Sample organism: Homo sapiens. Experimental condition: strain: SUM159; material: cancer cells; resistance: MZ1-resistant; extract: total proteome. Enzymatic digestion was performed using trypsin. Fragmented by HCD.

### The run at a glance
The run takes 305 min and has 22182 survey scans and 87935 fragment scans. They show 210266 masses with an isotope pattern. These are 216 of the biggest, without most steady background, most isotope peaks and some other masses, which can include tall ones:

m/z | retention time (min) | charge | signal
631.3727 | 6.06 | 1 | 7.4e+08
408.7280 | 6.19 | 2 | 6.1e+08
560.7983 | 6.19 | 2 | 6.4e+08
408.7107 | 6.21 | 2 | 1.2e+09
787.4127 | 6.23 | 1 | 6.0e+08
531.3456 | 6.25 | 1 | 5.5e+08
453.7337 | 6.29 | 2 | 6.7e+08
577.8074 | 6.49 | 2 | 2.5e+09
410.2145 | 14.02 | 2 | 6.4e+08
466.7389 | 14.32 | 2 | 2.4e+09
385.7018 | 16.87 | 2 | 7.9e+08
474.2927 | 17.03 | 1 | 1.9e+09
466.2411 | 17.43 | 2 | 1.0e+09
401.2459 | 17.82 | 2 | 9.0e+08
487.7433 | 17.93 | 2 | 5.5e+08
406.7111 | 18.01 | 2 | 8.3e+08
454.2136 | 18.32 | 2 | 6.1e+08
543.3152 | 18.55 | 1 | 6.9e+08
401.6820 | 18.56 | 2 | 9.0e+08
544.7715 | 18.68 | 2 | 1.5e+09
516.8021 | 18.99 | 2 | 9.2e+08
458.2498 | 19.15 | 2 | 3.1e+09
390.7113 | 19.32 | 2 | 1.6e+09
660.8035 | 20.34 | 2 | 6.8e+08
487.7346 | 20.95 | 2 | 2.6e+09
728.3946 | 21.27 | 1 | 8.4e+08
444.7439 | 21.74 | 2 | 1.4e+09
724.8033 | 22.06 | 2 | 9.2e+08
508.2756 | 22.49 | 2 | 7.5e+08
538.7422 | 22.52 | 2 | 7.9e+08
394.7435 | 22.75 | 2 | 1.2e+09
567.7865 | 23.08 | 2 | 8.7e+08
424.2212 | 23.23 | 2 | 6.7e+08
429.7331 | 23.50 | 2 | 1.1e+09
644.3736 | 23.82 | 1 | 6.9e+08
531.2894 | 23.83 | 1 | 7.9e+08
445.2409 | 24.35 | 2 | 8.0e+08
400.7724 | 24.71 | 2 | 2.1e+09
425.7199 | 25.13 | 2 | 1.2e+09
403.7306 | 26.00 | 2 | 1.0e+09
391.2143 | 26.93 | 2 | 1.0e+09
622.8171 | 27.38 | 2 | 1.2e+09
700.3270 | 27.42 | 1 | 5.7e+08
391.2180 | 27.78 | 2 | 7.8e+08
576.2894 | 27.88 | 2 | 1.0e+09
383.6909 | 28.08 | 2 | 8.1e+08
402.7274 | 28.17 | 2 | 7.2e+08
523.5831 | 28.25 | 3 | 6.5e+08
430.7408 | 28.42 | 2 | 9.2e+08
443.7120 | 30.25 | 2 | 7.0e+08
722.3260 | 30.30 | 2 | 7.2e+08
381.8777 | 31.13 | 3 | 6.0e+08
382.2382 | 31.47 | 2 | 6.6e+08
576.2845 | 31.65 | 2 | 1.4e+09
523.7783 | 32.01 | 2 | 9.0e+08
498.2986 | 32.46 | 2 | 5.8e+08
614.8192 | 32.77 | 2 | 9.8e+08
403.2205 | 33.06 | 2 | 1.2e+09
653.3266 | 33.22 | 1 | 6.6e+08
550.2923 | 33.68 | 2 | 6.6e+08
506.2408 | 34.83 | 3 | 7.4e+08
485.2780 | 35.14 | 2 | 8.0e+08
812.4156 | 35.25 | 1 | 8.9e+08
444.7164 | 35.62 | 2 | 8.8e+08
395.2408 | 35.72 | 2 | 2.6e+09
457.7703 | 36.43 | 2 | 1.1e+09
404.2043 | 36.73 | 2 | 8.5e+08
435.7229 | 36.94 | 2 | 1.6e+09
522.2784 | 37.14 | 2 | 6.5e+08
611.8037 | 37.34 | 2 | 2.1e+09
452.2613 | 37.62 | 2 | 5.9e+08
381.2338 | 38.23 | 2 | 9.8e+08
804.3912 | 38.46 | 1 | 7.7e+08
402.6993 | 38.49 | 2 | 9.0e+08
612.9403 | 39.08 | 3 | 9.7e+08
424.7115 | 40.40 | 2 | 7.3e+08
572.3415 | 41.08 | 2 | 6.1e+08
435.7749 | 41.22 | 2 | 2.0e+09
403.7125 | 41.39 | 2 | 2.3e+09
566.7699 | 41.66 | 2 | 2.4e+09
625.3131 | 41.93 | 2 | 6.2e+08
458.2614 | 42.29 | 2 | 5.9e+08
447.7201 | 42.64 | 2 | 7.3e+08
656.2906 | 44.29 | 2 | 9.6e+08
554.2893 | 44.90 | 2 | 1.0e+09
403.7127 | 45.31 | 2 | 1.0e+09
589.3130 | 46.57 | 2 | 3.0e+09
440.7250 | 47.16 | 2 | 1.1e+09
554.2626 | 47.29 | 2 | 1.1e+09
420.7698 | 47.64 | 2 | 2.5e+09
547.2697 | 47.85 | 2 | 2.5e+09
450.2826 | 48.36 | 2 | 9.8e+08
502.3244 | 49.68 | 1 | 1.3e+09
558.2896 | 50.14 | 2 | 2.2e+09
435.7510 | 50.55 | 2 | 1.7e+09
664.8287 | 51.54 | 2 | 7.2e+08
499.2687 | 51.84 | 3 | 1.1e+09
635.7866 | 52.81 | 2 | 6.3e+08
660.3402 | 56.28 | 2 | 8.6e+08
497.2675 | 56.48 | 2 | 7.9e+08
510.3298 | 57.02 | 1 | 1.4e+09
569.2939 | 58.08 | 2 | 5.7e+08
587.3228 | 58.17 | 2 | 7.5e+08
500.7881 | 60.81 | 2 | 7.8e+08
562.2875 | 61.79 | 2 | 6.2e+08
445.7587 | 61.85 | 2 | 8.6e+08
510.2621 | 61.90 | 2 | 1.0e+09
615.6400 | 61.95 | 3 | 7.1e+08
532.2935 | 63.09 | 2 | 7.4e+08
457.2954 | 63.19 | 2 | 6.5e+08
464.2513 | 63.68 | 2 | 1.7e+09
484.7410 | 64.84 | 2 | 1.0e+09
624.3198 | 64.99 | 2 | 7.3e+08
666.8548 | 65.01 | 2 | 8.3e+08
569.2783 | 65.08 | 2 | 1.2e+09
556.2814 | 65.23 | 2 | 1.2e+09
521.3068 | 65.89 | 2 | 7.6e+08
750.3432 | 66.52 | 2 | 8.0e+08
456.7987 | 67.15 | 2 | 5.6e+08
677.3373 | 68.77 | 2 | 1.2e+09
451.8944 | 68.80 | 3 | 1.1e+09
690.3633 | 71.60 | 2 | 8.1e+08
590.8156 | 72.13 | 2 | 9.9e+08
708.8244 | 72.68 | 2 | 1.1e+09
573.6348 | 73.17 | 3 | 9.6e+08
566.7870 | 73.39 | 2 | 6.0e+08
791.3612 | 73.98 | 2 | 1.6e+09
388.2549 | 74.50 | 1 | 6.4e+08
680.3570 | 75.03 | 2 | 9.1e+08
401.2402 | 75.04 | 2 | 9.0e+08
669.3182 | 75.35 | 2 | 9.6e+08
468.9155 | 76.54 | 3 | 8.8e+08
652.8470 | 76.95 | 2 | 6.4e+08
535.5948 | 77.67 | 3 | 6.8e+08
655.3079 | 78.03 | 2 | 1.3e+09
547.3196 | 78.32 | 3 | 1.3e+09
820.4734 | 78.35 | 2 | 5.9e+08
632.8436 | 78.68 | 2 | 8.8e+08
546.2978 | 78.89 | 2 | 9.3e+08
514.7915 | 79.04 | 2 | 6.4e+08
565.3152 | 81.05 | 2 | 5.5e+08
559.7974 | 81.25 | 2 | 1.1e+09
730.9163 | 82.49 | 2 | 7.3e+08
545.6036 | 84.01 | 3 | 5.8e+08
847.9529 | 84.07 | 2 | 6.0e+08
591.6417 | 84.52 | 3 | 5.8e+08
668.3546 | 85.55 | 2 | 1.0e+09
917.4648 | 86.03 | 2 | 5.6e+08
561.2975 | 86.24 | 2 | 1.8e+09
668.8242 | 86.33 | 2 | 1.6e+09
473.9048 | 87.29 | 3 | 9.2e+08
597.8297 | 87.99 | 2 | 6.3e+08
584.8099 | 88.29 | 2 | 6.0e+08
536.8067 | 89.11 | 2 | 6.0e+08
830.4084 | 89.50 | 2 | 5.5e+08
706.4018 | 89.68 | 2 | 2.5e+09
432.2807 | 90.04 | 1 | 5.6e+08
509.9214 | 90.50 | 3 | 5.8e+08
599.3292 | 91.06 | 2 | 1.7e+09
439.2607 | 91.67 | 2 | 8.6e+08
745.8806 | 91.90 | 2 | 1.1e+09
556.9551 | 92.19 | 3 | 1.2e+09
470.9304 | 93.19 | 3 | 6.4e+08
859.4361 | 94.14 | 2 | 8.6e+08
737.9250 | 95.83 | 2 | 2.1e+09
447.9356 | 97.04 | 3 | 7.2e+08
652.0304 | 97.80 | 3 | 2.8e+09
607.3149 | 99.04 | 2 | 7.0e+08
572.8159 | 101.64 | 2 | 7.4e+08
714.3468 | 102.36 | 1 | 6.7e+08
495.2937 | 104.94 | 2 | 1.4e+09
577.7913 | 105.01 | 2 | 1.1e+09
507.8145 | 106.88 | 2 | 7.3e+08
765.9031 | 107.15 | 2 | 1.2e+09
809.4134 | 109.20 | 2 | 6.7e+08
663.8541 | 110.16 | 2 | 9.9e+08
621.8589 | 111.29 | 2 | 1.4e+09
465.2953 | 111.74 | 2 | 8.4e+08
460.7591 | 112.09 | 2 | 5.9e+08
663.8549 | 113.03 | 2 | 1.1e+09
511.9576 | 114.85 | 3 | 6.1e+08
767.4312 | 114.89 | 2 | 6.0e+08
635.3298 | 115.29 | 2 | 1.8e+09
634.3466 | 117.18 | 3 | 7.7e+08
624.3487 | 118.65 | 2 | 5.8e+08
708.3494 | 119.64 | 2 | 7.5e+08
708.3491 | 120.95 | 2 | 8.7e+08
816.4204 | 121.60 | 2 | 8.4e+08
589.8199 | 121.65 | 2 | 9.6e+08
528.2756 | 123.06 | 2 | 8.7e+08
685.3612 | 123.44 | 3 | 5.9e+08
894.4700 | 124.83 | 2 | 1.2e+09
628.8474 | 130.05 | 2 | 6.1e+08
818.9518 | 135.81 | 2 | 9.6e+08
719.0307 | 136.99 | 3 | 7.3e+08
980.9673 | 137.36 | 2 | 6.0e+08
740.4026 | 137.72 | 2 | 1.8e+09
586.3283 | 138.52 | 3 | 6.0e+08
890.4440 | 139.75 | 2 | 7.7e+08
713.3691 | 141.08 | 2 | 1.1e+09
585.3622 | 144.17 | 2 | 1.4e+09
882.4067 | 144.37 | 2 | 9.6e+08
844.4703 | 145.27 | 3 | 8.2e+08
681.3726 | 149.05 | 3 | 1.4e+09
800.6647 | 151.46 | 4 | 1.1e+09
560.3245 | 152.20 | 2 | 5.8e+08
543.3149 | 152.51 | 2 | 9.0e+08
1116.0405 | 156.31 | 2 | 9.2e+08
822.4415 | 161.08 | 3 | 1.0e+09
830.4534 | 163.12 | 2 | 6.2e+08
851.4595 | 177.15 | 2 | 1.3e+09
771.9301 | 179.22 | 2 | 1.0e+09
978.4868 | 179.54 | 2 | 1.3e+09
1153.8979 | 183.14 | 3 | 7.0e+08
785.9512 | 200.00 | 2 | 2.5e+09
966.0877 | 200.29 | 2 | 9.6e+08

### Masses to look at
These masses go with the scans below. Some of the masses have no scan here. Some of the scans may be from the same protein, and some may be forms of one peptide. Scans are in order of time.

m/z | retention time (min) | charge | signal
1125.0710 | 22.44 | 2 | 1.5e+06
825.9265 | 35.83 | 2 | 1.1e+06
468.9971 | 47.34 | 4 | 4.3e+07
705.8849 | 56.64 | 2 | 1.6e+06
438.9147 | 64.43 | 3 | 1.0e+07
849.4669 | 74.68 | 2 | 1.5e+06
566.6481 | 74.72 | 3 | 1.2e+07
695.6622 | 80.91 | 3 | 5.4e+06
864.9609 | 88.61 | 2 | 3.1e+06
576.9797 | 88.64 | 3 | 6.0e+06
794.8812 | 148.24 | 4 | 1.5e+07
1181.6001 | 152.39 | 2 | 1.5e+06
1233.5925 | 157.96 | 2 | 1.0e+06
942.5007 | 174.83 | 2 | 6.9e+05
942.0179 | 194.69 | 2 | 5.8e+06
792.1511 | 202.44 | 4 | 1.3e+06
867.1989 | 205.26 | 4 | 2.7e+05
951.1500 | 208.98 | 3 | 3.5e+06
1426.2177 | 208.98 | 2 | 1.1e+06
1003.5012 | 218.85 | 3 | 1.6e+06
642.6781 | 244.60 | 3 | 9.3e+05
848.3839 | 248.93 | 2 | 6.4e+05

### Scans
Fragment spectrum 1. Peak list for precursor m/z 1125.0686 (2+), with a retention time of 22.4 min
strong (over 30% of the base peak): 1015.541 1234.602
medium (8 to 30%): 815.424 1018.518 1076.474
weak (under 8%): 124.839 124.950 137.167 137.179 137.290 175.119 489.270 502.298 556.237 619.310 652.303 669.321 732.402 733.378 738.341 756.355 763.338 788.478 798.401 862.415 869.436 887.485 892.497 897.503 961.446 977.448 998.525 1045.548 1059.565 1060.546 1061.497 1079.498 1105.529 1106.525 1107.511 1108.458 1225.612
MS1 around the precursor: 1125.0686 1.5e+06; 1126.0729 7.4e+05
Ions assigned: nothing assigned
Peptide call: no peptide assigned

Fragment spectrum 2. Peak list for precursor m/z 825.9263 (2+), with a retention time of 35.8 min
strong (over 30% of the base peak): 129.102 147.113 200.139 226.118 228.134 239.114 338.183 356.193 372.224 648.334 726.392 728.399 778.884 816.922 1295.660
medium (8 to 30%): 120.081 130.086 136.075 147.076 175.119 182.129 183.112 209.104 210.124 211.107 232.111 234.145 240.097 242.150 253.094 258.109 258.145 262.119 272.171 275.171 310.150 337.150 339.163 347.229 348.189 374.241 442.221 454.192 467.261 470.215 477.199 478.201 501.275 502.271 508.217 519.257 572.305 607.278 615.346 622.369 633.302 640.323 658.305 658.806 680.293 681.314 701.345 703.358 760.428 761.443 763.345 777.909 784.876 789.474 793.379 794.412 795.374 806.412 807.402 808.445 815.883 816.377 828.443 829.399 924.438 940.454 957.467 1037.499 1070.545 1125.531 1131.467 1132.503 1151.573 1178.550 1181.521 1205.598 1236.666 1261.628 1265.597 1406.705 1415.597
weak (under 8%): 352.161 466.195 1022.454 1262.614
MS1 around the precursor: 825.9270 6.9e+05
Ions assigned: y1 +K 147.113, y2 +Q 275.171, y3 +P 372.224, y5 +AE 572.305, y6 +E 701.345, y7 +Q 829.399, y8 +Q 957.467, y9 +L 1070.545, y11 +PQ 1295.660, y11²⁺ 648.334, b2 +QV 228.134, b3 +Q 356.193, y1-H2O 129.102, y1-NH3 130.086, y2-NH3 258.145, y12-NH3 1406.705, y12-H2O²⁺ 703.358, b2-H2O 210.124, b2-NH3 211.107, b3-H2O 338.183, b3-NH3 339.163, b11-H2O 1261.628, b11-NH3 1262.614, a2 200.139, prec-H2O²⁺ 816.922, internal-QPQL 467.261
Peptide call: QVQPQLQQEAEPQK
P(correct): 99%
From: Cip1-interacting zinc finger protein (CIZ1, Q9ULV3)

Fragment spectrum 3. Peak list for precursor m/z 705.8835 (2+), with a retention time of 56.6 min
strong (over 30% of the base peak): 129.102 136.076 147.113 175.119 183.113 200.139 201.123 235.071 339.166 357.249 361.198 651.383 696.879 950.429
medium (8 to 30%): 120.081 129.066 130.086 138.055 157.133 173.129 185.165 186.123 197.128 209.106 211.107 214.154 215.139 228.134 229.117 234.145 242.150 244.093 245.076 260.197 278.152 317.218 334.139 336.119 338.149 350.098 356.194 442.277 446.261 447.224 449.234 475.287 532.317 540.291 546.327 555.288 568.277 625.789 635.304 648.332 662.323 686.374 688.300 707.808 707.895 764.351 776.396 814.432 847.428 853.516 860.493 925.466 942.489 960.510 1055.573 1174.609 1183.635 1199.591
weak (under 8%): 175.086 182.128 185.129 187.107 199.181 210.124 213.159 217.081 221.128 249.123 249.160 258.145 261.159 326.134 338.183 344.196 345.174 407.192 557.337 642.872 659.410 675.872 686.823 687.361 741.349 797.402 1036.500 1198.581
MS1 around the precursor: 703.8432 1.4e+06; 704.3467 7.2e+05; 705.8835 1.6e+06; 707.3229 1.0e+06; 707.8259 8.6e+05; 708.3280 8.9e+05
Ions assigned: y1 +K 147.113, y2 +L 260.197, y3 +P 357.249, y6 +EAE 686.374, y7 +Q 814.432, y8 +Q 942.489, y9 +L 1055.573, y10 +Q 1183.635, b2 +QV 228.134, b3 +Q 356.194, b8 925.466, y1-H2O 129.102, y1-NH3 130.086, y7-NH3 797.402, b2-H2O 210.124, b2-NH3 211.107, b3-H2O 338.183, b3-NH3 339.166, b9-H2O 1036.500, a2 200.139, prec-H2O²⁺ 696.879
Peptide call: QVQLQQEAEPLK
P(correct): 99%
From: Cip1-interacting zinc finger protein (CIZ1, Q9ULV3)

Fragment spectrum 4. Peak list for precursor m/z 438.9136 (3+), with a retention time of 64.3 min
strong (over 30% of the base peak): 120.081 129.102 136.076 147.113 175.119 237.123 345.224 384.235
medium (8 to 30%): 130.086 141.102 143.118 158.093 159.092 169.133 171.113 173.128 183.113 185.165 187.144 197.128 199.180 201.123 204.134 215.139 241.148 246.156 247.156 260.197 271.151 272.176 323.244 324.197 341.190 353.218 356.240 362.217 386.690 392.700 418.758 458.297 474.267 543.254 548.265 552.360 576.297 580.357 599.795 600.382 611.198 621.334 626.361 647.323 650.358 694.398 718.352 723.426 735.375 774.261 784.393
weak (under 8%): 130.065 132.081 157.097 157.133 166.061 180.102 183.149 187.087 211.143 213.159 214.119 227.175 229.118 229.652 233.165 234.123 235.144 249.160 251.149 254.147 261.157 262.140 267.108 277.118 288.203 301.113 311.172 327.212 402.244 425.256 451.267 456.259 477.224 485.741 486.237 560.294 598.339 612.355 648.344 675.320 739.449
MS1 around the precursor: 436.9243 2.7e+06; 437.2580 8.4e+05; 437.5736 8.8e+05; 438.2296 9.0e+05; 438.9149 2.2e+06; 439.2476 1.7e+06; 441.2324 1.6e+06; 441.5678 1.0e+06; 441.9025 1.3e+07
Ions assigned: y1 +R 175.119, y2 +A 246.156, y3 +V 345.224, y4 +E 474.267, y5 +F 621.334, y5²⁺ 311.172, y6 +N 735.375, b2 +RN 271.151, b3 +L 384.235, b4²⁺ +P 241.148, b5 +V 580.357, b6 +N 694.398, y1-NH3 158.093, y3-H2O 327.212, y4-H2O 456.259, y6-NH3 718.352, a3 356.240, a5 552.360, Imm-F 120.081
Peptide call: RNLPVNFEVAR
P(correct): 99%
From: Double-stranded RNA-binding protein Staufen homolog 1 (STAU1, O95793)

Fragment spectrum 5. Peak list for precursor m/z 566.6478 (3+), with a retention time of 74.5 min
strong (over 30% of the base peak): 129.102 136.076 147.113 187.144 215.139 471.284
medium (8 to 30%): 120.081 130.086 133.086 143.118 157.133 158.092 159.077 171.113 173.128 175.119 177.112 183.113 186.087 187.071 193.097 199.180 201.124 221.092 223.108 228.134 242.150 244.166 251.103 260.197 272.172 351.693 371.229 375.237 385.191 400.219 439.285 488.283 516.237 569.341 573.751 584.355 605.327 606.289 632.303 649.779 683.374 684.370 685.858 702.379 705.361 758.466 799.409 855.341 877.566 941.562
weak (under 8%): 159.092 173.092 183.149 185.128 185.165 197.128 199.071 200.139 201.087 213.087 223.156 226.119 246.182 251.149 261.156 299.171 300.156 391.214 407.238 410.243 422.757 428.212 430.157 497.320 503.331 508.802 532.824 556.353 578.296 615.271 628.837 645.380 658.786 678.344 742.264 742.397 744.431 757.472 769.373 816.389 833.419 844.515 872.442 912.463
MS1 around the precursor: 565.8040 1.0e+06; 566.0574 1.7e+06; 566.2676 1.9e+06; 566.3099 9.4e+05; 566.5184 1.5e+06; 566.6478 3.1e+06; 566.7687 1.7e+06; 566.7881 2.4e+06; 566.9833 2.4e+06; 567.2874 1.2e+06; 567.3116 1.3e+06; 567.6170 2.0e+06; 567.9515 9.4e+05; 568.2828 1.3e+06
Ions assigned: y1 +K 147.113, y7 844.515, y7²⁺ 422.757, y8 +P 941.562, y8²⁺ 471.284, y11²⁺ +AED 628.837, y12²⁺ +N 685.858, y13²⁺ +I 742.397, b2 +TL 215.139, y1-H2O 129.102, y1-NH3 130.086, y8-CH4SO 877.566, y8-CH4SO²⁺ 439.285, b2-H2O 197.128, a2 187.144, internal-INA 299.171, internal-INAE 428.212, internal-NAED 430.157
Peptide call: TLINAEDPPM(+15.99)VVVRK
P(correct): 90%
From: Ras GTPase-activating-like protein IQGAP1 (IQGAP1, P46940)

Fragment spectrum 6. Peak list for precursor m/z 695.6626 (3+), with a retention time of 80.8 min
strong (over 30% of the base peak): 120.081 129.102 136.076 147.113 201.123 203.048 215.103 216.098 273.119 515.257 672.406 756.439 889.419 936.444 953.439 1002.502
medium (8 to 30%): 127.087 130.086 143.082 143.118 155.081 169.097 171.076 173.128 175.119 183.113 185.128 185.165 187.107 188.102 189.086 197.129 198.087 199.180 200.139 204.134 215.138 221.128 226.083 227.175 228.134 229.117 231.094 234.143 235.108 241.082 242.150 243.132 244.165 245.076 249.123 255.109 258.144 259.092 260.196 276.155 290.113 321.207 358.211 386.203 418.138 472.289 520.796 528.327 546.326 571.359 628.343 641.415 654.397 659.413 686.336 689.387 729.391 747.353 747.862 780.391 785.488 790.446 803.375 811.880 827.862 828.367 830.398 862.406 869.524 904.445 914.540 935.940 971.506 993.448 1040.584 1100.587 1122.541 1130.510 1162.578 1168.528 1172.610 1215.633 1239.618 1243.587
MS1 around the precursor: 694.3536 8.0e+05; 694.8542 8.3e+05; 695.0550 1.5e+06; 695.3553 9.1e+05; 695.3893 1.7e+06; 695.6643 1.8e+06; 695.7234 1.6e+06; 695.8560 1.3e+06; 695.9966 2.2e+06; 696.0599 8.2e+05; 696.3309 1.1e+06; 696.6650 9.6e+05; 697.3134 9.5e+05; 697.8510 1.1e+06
Ions assigned: y1 +K 147.113, y2 +E 276.155, y9 1122.541, y13²⁺ 811.880, y14²⁺ +T 862.406, y15²⁺ +F 935.940, y16²⁺ +D 993.448, b2 +VD 215.103, y1-H2O 129.102, y1-NH3 130.086, y2-H2O 258.144, y13-NH3²⁺ 803.375, a2 187.107, Imm-F 120.081, y15²⁺ iso1 936.444
Peptide call: VDFTEEEINNM(+15.99)KTELEK
P(correct): 99%
From: Ras GTPase-activating-like protein IQGAP1 (IQGAP1, P46940)

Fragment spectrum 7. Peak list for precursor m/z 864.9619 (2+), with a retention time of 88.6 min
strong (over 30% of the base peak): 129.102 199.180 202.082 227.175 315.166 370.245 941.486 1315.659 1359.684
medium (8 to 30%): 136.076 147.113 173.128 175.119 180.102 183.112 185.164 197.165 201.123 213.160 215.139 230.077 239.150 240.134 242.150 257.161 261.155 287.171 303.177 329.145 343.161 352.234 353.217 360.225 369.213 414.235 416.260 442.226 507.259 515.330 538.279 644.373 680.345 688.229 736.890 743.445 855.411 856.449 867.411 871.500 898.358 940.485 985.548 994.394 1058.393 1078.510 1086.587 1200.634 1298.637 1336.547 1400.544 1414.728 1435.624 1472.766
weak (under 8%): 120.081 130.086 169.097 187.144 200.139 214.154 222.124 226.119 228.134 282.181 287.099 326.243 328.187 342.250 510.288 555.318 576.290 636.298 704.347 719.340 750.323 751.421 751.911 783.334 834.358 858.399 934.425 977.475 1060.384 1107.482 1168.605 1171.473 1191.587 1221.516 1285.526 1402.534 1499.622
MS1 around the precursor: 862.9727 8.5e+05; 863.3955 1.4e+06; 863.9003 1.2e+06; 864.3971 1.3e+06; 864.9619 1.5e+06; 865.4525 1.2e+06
Ions assigned: y1 +R 175.119, y4 +SQW 576.290, y5 +Q 704.347, y8 +TC(+57.02)I 1078.510, y9 +I 1191.587, y11 +PA 1359.684, y11²⁺ 680.345, y12 +I 1472.766, y12²⁺ 736.890, b2 +KQ 257.161, b3 +I 370.245, b2-H2O 239.150, b2-NH3 240.134, b3-H2O 352.234, b3-NH3 353.217, a3 342.250, prec-NH3²⁺ 856.449, internal-IPA 282.181
Peptide call: KQIPAITC(+57.02)IQSQWR
P(correct): 99%
From: Ras GTPase-activating-like protein IQGAP1 (IQGAP1, P46940)

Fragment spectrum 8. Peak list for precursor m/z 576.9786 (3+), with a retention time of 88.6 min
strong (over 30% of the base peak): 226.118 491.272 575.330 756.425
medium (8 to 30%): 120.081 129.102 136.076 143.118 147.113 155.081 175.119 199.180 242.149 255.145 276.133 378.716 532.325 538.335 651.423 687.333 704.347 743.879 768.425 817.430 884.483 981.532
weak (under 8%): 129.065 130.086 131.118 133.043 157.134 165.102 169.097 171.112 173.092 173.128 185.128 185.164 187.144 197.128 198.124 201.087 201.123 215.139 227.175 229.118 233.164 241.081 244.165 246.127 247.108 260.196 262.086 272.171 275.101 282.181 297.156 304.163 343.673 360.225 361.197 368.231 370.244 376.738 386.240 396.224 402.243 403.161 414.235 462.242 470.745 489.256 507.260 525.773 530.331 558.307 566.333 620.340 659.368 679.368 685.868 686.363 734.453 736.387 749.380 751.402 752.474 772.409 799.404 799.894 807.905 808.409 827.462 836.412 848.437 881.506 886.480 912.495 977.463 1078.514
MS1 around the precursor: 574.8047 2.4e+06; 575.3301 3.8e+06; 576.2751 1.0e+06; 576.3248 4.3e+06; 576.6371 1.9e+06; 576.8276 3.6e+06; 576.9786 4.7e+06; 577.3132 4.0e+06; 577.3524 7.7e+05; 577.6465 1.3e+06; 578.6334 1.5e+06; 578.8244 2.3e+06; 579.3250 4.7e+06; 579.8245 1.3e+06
The same neutral mass as scan 7, in a different charge state and at about the same time. Shared peaks include scan 7's b3, y1, y5 and y8.
Ions assigned: y1 +R 175.119, y2 +W 361.197, y3 +Q 489.256, y5 +QS 704.347, y6 +I 817.430, y7 +C(+57.02) 977.463, y8 +T 1078.514, b3 +KQI 370.244, b5 +PA 538.335, b6 +I 651.423, b7²⁺ +T 376.738, b8 +C(+57.02) 912.495, y5-H2O²⁺ 343.673, b2-H2O²⁺ 120.081, b7-H2O 734.453, Imm-C(cam) 133.043
Peptide call: KQIPAITC(+57.02)IQSQWR
P(correct): 99%
From: Ras GTPase-activating-like protein IQGAP1 (IQGAP1, P46940)

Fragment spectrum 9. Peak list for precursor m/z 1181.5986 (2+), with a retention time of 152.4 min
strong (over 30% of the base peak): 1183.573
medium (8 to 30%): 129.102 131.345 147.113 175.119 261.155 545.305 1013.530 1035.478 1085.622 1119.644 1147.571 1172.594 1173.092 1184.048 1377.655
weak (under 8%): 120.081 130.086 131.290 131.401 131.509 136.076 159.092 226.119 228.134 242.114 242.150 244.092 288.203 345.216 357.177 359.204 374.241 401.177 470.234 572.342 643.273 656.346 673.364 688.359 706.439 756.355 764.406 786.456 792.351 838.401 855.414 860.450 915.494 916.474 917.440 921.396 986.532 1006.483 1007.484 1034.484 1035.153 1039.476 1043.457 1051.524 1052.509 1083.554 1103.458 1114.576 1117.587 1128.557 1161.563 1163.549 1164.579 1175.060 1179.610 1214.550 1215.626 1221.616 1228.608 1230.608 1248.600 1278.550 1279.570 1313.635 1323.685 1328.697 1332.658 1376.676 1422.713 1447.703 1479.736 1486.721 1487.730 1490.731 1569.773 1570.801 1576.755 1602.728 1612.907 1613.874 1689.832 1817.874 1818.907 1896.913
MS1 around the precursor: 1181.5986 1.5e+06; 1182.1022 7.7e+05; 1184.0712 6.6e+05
Ions assigned: y1 +K 147.113, y2 +N 261.155, y3 +I 374.241, y5 +GN 545.305, y6 +Q 673.364, y7 +I 786.456, y8 +E 915.494, y9 +A 986.532, y10 +Q 1114.576, y11 +T 1215.626, y12 +L 1328.697, b3 +ERD 401.177, b6 +VYE 792.351, b7 +E 921.396, b8 +L 1034.484, b9 +L 1147.571, b10 +T 1248.600, b11 +Q 1376.676, b12 +A 1447.703, b13 +E 1576.755, b14 +I 1689.832, b15 +Q 1817.874, b18²⁺ +GNI 1051.524, y1-H2O 129.102, y1-NH3 130.086, y6-NH3 656.346, b10-H2O 1230.608, a8 1006.483, prec-H2O²⁺ 1172.594, prec-NH3²⁺ 1173.092, Imm-Y 136.076, a8 iso1 1007.484
Peptide call: ERDVYEELLTQAEIQGNINK
P(correct): 98%
From: Ras GTPase-activating-like protein IQGAP1 (IQGAP1, P46940)

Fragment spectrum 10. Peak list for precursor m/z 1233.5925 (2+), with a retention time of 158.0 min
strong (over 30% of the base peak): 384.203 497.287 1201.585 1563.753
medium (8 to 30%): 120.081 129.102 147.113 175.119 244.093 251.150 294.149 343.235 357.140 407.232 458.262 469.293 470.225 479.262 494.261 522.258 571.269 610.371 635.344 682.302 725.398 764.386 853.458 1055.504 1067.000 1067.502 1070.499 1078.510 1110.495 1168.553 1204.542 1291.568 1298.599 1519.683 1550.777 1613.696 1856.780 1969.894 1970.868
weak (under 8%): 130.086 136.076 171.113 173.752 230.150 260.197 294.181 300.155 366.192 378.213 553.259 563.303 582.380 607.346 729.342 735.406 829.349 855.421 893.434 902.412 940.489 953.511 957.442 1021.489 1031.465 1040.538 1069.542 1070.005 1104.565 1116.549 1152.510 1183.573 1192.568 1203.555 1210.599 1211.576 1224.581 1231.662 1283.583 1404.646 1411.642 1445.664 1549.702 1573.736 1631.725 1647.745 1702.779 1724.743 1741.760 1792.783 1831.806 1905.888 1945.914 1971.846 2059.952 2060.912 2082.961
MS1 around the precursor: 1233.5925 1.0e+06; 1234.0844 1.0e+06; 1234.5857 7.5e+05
Ions assigned: y1 +K 147.113, y2 +M(+15.99) 294.149, y3 +L 407.232, y4 +D 522.258, y5 +L 635.344, y6 +E 764.386, y7 +E 893.434, y8 +Q 1021.489, y9 +F 1168.553, y10 +D 1283.583, y11 +Q 1411.642, y13 +SD 1613.696, y14 +Q 1741.760, y15 +D 1856.780, y17 +LL 2082.961, b3 +FVH 384.203, b4 +L 497.287, b5 +L 610.371, b6 +D 725.398, b7 +Q 853.458, b8 +S 940.489, b10 +DQ 1183.573, b11 +D 1298.599, b12 +F 1445.664, b13 +Q 1573.736, b14 +E 1702.779, b15 +E 1831.806, y1-H2O 129.102, y1-NH3 130.086, y2-CH4SO 230.150, y3-CH4SO 343.235, y4-CH4SO 458.262, y9-CH4SO 1104.565, y13-CH4SO 1549.702, y14-NH3 1724.743, y15-CH4SO 1792.783, b3-H2O 366.192, a4 469.293, a5 582.380, prec-CH4SO²⁺ 1201.585, prec-H2O²⁺ 1224.581, internal-DQ 244.093, internal-HL 251.150, internal-HLLD 479.262, Imm-F 120.081
Peptide call: FVHLLDQSDQDFQEELDLM(+15.99)K
P(correct): 90%
From: Ras GTPase-activating-like protein IQGAP1 (IQGAP1, P46940)

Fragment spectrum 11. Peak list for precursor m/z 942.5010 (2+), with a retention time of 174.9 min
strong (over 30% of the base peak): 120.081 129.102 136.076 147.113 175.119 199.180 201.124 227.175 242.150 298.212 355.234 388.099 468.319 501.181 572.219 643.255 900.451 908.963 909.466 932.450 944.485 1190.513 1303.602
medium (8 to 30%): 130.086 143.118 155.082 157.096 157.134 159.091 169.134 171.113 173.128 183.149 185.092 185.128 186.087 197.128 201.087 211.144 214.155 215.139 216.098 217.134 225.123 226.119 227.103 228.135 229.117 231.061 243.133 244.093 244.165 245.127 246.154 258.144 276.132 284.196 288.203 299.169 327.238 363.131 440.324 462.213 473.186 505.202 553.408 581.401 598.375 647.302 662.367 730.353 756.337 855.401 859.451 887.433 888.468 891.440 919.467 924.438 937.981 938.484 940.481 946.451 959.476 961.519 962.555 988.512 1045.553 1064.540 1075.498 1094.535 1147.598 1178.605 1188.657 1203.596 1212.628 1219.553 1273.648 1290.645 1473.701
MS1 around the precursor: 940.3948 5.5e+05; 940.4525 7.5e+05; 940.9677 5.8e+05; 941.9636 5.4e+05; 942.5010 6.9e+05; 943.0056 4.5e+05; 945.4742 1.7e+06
Ions assigned: y1 +K 147.113, y6 647.302, y9 +ALD 946.451, y10 +E 1075.498, y11 +N(+0.98) 1190.513, y12 +I 1303.602, y14 +GL 1473.701, b2 +IL 227.175, b3 +A 298.212, b5 +IG 468.319, b6 +L 581.401, y1-H2O 129.102, y1-NH3 130.086, y2-NH3 258.144, a2 199.180, a5 440.324, a6 553.408, internal-AIG 242.150, internal-GDA 244.093, internal-IGL 284.196, internal-LAIG 355.234
Peptide call: ILAIGLIN(+0.98)EALDEGDAQK
P(correct): 99%
From: Ras GTPase-activating-like protein IQGAP1 (IQGAP1, P46940)

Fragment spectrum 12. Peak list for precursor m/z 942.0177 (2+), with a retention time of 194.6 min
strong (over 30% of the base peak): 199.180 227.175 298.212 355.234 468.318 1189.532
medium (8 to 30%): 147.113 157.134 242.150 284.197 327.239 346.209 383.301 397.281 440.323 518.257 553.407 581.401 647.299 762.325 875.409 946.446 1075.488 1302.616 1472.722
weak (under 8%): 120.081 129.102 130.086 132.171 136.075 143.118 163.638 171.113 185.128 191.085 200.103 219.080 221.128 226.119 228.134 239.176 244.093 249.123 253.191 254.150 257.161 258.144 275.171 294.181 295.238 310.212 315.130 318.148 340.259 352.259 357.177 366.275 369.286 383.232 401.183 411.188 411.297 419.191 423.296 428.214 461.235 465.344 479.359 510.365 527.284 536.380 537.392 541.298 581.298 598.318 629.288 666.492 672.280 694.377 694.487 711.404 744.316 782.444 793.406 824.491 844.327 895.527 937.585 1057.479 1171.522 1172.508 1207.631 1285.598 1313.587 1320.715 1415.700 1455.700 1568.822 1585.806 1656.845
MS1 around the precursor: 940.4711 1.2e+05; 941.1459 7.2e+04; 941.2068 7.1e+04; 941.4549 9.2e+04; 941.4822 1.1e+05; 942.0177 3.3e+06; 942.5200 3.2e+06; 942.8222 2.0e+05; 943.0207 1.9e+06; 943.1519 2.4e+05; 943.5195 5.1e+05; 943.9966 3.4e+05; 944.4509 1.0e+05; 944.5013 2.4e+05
Relative to scan 11, this peptide measures about 0.97 Da lighter. Recurring here: that scan's b2, b3, b5, b6, y1, y6, y9 and y10. Moved by the same mass: scan 11's y11 to 1189.532, y12 to 1302.616, y14 to 1472.722.
Ions assigned: y1 +K 147.113, y2 +Q 275.171, y3 +A 346.209, y4 +D 461.235, y5 +G 518.257, y6 +E 647.299, y7 +D 762.325, y8 +L 875.409, y9 +A 946.446, y10 +E 1075.488, y11 +N 1189.532, y12 +I 1302.616, y13 +L 1415.700, y14 +G 1472.722, y15 +I 1585.806, y15²⁺ 793.406, y16 +A 1656.845, b2 +IL 227.175, b3 +A 298.212, b4 +I 411.297, b5 +G 468.318, b6 +L 581.401, b7 +I 694.487, y1-H2O 129.102, y1-NH3 130.086, y2-H2O 257.161, y2-NH3 258.144, y6-H2O 629.288, y7-H2O 744.316, y10-H2O 1057.479, y11-H2O 1171.522, y11-NH3 1172.508, y12-NH3 1285.598, y14-NH3 1455.700, a2 199.180, a4 383.301, a5 440.323, a6 553.407, a7 666.492, internal-IG-CO 143.118, internal-LA-CO 157.134, internal-IG 171.113, internal-LA 185.128, internal-AQ 200.103, internal-IN 228.134, internal-AIG 242.150, internal-NE 244.093, internal-IGL 284.197, internal-NEA 315.130, internal-LAIG 355.234, internal-INE 357.177, internal-IGLI 397.281, internal-INEA 428.214
Peptide call: ILAIGLINEALDEGDAQK
P(correct): 90%
From: Ras GTPase-activating-like protein IQGAP1 (IQGAP1, P46940)

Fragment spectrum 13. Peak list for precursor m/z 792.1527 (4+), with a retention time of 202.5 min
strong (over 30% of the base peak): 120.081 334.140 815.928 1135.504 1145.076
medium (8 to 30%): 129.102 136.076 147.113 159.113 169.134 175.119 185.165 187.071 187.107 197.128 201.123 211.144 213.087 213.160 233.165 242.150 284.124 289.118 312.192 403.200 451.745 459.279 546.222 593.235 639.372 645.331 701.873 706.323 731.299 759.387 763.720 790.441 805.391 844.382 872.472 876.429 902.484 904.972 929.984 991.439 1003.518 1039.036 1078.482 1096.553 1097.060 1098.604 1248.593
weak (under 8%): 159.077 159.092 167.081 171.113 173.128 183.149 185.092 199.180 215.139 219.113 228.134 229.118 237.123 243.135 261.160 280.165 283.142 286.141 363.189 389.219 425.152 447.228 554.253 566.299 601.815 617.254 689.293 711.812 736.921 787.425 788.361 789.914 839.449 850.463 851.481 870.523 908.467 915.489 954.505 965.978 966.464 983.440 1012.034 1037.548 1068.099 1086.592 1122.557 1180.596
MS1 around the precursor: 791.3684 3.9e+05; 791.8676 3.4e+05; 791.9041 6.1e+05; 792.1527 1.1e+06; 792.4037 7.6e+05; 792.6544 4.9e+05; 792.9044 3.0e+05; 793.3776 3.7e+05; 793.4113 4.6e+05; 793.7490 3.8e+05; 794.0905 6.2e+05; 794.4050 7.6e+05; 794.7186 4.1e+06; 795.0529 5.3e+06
Ions assigned: y1 +R 175.119, y3 +QR 459.279, y10²⁺ 566.299, y11²⁺ +A 601.815, y12²⁺ +S 645.331, y13²⁺ +L 701.873, y14²⁺ +D 759.387, y15²⁺ +I 815.928, y16²⁺ +I 872.472, y17²⁺ +D 929.984, y18²⁺ +F 1003.518, y19²⁺ +A 1039.036, y20²⁺ +D 1096.553, y21²⁺ +P 1145.076, y21³⁺ 763.720, y22²⁺ +A 1180.596, b3 +YM(+15.99)N 425.152, b5 +PA 593.235, b6 +I 706.323, b7 +V 805.391, b8 +A 876.429, b6-NH3 689.293, b7-NH3 788.361, internal-NPA 283.142, internal-APD 284.124, internal-DAF 334.140, internal-PDAFD 546.222, Imm-F 120.081, Imm-Y 136.076, y20²⁺ iso1 1097.060
Peptide call: YM(+15.99)NPAIVAPDAFDIIDLSAGGQLTTDQRR at M+1
P(correct): 99%
From: Ras GTPase-activating-like protein IQGAP1 (IQGAP1, P46940)

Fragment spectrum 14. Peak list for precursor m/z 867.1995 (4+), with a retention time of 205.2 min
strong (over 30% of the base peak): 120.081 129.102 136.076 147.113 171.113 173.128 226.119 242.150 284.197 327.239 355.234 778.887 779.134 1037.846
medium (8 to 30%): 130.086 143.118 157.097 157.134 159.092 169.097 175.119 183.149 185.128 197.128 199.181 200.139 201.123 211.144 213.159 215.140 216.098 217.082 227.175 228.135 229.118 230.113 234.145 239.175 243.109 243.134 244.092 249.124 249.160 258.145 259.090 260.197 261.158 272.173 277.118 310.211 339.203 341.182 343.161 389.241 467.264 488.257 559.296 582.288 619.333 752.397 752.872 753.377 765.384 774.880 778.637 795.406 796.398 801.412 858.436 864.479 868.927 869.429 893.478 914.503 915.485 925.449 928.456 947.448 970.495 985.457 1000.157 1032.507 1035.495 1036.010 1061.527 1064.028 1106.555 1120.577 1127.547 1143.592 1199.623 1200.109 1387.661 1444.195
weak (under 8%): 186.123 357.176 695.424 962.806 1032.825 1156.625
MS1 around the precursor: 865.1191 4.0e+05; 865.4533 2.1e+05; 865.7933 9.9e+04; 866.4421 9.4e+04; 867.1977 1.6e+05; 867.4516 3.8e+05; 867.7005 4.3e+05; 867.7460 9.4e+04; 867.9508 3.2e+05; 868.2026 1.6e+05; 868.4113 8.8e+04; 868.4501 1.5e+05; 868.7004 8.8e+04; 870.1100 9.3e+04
Ions assigned: y1 +K 147.113, y3 +LE 389.241, y5 +TE 619.333, y9 1106.555, y16²⁺ 985.457, y19²⁺ +GKV 1127.547, y24³⁺ 962.806, y26³⁺ +PQ 1037.846, y27³⁺ +A 1061.527, y27⁴⁺ 796.398, b2 +LG 171.113, b3 +L 284.197, b4 +A 355.234, y1-H2O 129.102, y1-NH3 130.086, y2-H2O 258.145, a2 143.118, a4 327.239, internal-GLA 242.150, internal-PQI 339.203, internal-IQD 357.176, internal-PQIQ 467.264, internal-PQIQD 582.288, Imm-F 120.081, Imm-Y 136.076
Peptide call: LGLAPQIQDLYGKVDFTEEEINNMKTELEK
P(correct): 90%
From: Ras GTPase-activating-like protein IQGAP1 (IQGAP1, P46940)

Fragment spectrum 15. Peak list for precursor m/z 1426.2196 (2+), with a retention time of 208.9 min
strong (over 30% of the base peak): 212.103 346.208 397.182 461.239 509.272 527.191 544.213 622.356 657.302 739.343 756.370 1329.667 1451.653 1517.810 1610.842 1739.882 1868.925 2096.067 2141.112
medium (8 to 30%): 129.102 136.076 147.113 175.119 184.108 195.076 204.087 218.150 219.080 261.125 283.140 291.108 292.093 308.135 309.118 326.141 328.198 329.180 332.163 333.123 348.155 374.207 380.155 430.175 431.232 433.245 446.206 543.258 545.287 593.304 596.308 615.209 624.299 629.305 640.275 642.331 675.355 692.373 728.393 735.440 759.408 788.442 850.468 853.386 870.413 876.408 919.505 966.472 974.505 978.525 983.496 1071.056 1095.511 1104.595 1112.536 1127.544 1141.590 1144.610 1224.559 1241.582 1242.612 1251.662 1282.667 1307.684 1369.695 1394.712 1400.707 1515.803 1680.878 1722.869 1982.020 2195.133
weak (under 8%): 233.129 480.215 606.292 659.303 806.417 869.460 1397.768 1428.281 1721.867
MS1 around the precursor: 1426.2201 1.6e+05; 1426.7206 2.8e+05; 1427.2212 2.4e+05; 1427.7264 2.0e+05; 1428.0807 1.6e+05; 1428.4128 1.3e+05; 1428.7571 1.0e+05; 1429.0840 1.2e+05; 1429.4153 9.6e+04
Ions assigned: y1 +K 147.113, y2 +A 218.150, y3 +Q 346.208, y4 +Y 509.272, y5 +L 622.356, y6 +I 735.440, y7 +D 850.468, y8 +Q 978.525, y9 +Y 1141.590, y11 +ST 1329.667, y12 +A 1400.707, y14 +PL 1610.842, y15 +E 1739.882, y16 +E 1868.925, y17 +L 1982.020, y18 +N 2096.067, y19 +V 2195.133, b2 +NP 212.103, b4 +NA 397.182, b5 +M(+15.99) 544.213, b6 +L 657.302, b7 +V 756.370, b8 +N 870.413, b9 +L 983.496, b10 +E 1112.536, b11 +E 1241.582, y1-H2O 129.102, y3-H2O 328.198, y3-NH3 329.180, y15-H2O 1721.867, y15-NH3 1722.869, b2-NH3 195.076, b3-H2O 308.135, b3-NH3 309.118, b4-NH3 380.155, b5-NH3 527.191, b6-CH4SO 593.304, b6-NH3 640.275, b7-CH4SO 692.373, b7-NH3 739.343, b8-CH4SO 806.417, b8-NH3 853.386, b9-CH4SO 919.505, b9-NH3 966.472, b10-NH3 1095.511, b11-NH3 1224.559, a2 184.108, a6 629.305, internal-AM(+15.99) 219.080, internal-M(+15.99)L 261.125, internal-PNA 283.140, internal-AM(+15.99)L 332.163, internal-NAM(+15.99) 333.123, internal-PNAM(+15.99) 430.175, internal-AM(+15.99)LV 431.232, internal-NAM(+15.99)L 446.206, internal-PNAM(+15.99)L 543.258, internal-PNAM(+15.99)LV 642.331, Imm-Y 136.076
Peptide call: NPNAM(+15.99)LVNLEEPLASTYQDILYQAK
P(correct): 99%
From: Ras GTPase-activating-like protein IQGAP1 (IQGAP1, P46940)

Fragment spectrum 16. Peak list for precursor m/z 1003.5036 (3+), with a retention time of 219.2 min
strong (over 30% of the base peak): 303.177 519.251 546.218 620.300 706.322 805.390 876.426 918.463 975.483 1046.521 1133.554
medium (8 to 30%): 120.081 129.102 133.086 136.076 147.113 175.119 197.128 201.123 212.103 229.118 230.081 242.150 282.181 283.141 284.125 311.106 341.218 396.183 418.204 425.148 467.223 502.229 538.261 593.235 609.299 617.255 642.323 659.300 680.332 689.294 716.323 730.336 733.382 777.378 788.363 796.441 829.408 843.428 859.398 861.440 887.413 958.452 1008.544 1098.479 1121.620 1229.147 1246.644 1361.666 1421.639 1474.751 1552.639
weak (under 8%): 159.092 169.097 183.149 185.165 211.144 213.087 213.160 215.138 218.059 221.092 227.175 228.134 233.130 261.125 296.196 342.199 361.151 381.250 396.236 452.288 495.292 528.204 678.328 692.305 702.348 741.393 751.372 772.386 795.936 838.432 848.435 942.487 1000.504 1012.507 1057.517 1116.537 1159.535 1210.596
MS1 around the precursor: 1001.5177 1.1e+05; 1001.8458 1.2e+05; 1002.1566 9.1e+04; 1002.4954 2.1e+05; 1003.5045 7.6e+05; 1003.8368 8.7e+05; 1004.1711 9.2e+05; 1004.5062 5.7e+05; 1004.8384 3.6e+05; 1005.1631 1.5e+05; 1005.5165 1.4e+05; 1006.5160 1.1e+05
Ions assigned: y1 +R 175.119, y2 +Q 303.177, y3 +D 418.204, y4 +T 519.251, y5 +T 620.300, y6 +L 733.382, y7 +Q 861.440, y8 +G 918.463, y9 +G 975.483, y10 +A 1046.521, y11 +S 1133.554, y12 +L 1246.644, y13 +D 1361.666, y14 +I 1474.751, b2 +YM(+15.99) 311.106, b3 +N 425.148, b5 +PA 593.235, b6 +I 706.322, b7 +V 805.390, b8 +A 876.426, b11 +PDA 1159.535, b13 +FD 1421.639, y4-NH3 502.229, y7-H2O 843.428, y9-NH3 958.452, b3-CH4SO 361.151, b6-CH4SO 642.323, b6-NH3 689.294, b7-CH4SO 741.393, b7-NH3 788.363, b8-NH3 859.398, a6 678.328, a8 848.435, internal-PA 169.097, internal-IV-CO 185.165, internal-LT-H2O 197.128, internal-LS 201.123, internal-NP 212.103, internal-PD 213.087, internal-IV 213.160, internal-LT 215.138, internal-II 227.175, internal-DI 229.118, internal-QL 242.150, internal-PAI 282.181, internal-NPA 283.141, internal-APD 284.125, internal-DII 342.199, internal-PAIV 381.250, internal-PAIVA 452.288, internal-PDAFD 546.218, internal-PDAFDI 659.300, Imm-F 120.081, Imm-Y 136.076
Peptide call: YM(+15.99)NPAIVAPDAFDIIDLSAGGQLTTDQR
P(correct): 90%
From: Ras GTPase-activating-like protein IQGAP1 (IQGAP1, P46940)

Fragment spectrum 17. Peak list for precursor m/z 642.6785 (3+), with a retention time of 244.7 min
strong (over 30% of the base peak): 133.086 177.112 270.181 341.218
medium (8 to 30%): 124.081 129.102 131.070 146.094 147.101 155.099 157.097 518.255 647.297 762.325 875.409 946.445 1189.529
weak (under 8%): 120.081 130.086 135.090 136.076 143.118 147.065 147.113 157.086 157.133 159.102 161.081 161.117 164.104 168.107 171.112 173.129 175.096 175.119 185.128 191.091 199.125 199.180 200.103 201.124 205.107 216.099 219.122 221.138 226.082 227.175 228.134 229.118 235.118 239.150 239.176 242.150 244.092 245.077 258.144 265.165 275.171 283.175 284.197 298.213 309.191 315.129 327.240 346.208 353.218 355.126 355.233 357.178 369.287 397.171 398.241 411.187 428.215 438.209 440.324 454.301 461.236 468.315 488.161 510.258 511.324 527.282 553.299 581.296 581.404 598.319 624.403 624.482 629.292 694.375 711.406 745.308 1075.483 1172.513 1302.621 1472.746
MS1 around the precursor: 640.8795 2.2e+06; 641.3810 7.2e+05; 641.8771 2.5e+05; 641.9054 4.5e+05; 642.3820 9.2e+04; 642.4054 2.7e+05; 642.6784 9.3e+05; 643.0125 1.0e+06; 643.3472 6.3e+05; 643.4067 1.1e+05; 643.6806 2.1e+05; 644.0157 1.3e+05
Against scan 12, this peptide measures about 42.99 Da heavier. The peaks in common include scan 12's y5, y6, y7, y8, y9, y10, y11 and y12. Shifted by that mass: scan 12's b4 to 454.301, b6 to 624.403.
Ions assigned: y1 +K 147.113, y2 +Q 275.171, y3 +A 346.208, y4 +D 461.236, y5 +G 518.255, y6 +E 647.297, y7 +D 762.325, y8 +L 875.409, y8²⁺ 438.209, y9 +A 946.445, y10 +E 1075.483, y11 +N 1189.529, y12 +I 1302.621, b1 +(+43.01)-I 157.097, b2 +L 270.181, b3 +A 341.218, b4 +I 454.301, b5 +G 511.324, b6 +L 624.403, y1-NH3 130.086, y2-NH3 258.144, y6-H2O 629.292, y11-NH3 1172.513, a1 129.102, internal-IG-CO 143.118, internal-LA-CO 157.133, internal-IG 171.112, internal-LA 185.128, internal-LI-CO 199.180, internal-AQ 200.103, internal-LD-CO 201.124, internal-NE-CO 216.099, internal-NE-H2O 226.082, internal-LI 227.175, internal-IN 228.134, internal-LD 229.118, internal-AIG 242.150, internal-NE 244.092, internal-DE 245.077, internal-IGL 284.197, internal-LAI 298.213, internal-NEA 315.129, internal-LAIG 355.233, internal-INE 357.178, internal-GLIN 398.241, internal-INEA 428.215
Peptide call: (+43.01)-ILAIGLINEALDEGDAQK
P(correct): 90%
From: Ras GTPase-activating-like protein IQGAP1 (IQGAP1, P46940)

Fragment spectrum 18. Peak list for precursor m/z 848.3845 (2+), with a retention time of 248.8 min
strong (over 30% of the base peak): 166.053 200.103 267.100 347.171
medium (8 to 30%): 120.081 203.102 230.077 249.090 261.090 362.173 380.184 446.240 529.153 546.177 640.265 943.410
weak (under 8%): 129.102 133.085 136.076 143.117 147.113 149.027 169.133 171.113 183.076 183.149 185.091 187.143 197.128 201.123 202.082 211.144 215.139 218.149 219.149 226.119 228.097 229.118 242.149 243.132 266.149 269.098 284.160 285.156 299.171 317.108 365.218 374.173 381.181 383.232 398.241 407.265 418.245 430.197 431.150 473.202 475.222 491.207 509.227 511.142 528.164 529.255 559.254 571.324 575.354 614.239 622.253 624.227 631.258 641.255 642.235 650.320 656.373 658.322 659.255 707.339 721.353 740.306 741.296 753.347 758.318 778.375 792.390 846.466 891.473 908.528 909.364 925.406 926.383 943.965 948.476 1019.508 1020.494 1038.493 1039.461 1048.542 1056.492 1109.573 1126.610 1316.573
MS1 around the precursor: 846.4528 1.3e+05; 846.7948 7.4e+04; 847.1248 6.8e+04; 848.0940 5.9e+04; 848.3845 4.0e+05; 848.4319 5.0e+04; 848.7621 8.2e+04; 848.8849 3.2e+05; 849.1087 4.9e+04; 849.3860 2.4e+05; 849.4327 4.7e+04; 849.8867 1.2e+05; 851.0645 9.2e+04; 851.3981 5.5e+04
Ions assigned: y1 +M(+15.99) 166.053, y2 +T 267.100, y3 +L 380.184, y4 +E 509.227, y5 +M 640.265, y6 +I 753.347, b2 +NN(+0.98) 230.077, b3 +S 317.108, b4 +N 431.150, b5 +D 546.177, b6 +I 659.255, b9 +VNA 943.410, b10 +I 1056.492, b12 +ME 1316.573, y2-CH4SO 203.102, y2-H2O 249.090, y3-H2O 362.173, y5-H2O 622.253, b5-H2O 528.164, b5-NH3 529.153, b6-H2O 641.255, b6-NH3 642.235, b7-NH3 741.296, b9-H2O 925.406, b9-NH3 926.383, b10-NH3 1039.461, a2 202.082, internal-LT-CO 187.143, internal-LT-H2O 197.128, internal-DI-CO 201.123, internal-LT 215.139, internal-DI 229.118, internal-EL 243.132, internal-ME 261.090, internal-VNA 285.156, internal-NAI 299.171, internal-IME 374.173, internal-IVNA 398.241, internal-MELT 475.222
Peptide call: NN(+0.98)SNDIVNAIMELTM(+15.99)
P(correct): 75%
Runners-up: N(+0.98)NSNDIVNAIMELTM(+15.99) (prob. 20%)
Localization is not certain.
From: Nascent polypeptide-associated complex subunit alpha (NACA, Q13765)

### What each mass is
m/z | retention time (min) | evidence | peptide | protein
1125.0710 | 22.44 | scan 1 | unknown | -
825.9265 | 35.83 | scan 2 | QVQPQLQQEAEPQK | CIZ1
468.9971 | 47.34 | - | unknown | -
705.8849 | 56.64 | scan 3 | QVQLQQEAEPLK | CIZ1
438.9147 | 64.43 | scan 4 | RNLPVNFEVAR | STAU1
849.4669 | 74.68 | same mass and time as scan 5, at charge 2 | TLINAEDPPM(+15.99)VVVRK | IQGAP1
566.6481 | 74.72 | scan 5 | TLINAEDPPM(+15.99)VVVRK | IQGAP1
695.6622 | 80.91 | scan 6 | VDFTEEEINNM(+15.99)KTELEK | IQGAP1
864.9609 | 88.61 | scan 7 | KQIPAITC(+57.02)IQSQWR | IQGAP1
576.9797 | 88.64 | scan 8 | KQIPAITC(+57.02)IQSQWR | IQGAP1
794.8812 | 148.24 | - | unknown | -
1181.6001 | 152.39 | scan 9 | ERDVYEELLTQAEIQGNINK | IQGAP1
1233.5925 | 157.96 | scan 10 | FVHLLDQSDQDFQEELDLM(+15.99)K | IQGAP1
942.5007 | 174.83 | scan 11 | ILAIGLIN(+0.98)EALDEGDAQK | IQGAP1
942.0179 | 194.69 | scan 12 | ILAIGLINEALDEGDAQK | IQGAP1
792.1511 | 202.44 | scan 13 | YM(+15.99)NPAIVAPDAFDIIDLSAGGQLTTDQRR at M+1 | IQGAP1
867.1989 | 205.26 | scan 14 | LGLAPQIQDLYGKVDFTEEEINNMKTELEK | IQGAP1
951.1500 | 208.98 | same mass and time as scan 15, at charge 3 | NPNAM(+15.99)LVNLEEPLASTYQDILYQAK | IQGAP1
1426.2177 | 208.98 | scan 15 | NPNAM(+15.99)LVNLEEPLASTYQDILYQAK | IQGAP1
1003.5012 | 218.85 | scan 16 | YM(+15.99)NPAIVAPDAFDIIDLSAGGQLTTDQR | IQGAP1
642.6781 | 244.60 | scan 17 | (+43.01)-ILAIGLINEALDEGDAQK | IQGAP1
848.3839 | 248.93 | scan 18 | NN(+0.98)SNDIVNAIMELTM(+15.99) (site uncertain) | NACA

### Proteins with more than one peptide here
- Scans 2 and 3: 2 peptides of Cip1-interacting zinc finger protein (CIZ1, Q9ULV3). These scans cover residues 360-373 and 390-401 of its 898 residues.
- Scans 5, 6, 7, 8, 9, 10, 11, 12, 13, 14, 15, 16 and 17: 10 peptides of Ras GTPase-activating-like protein IQGAP1 (IQGAP1, P46940). These scans cover residues 162-191, 242-266, 283-302, 539-556, 774-787, 857-891 and 1195-1223 of its 1657 residues.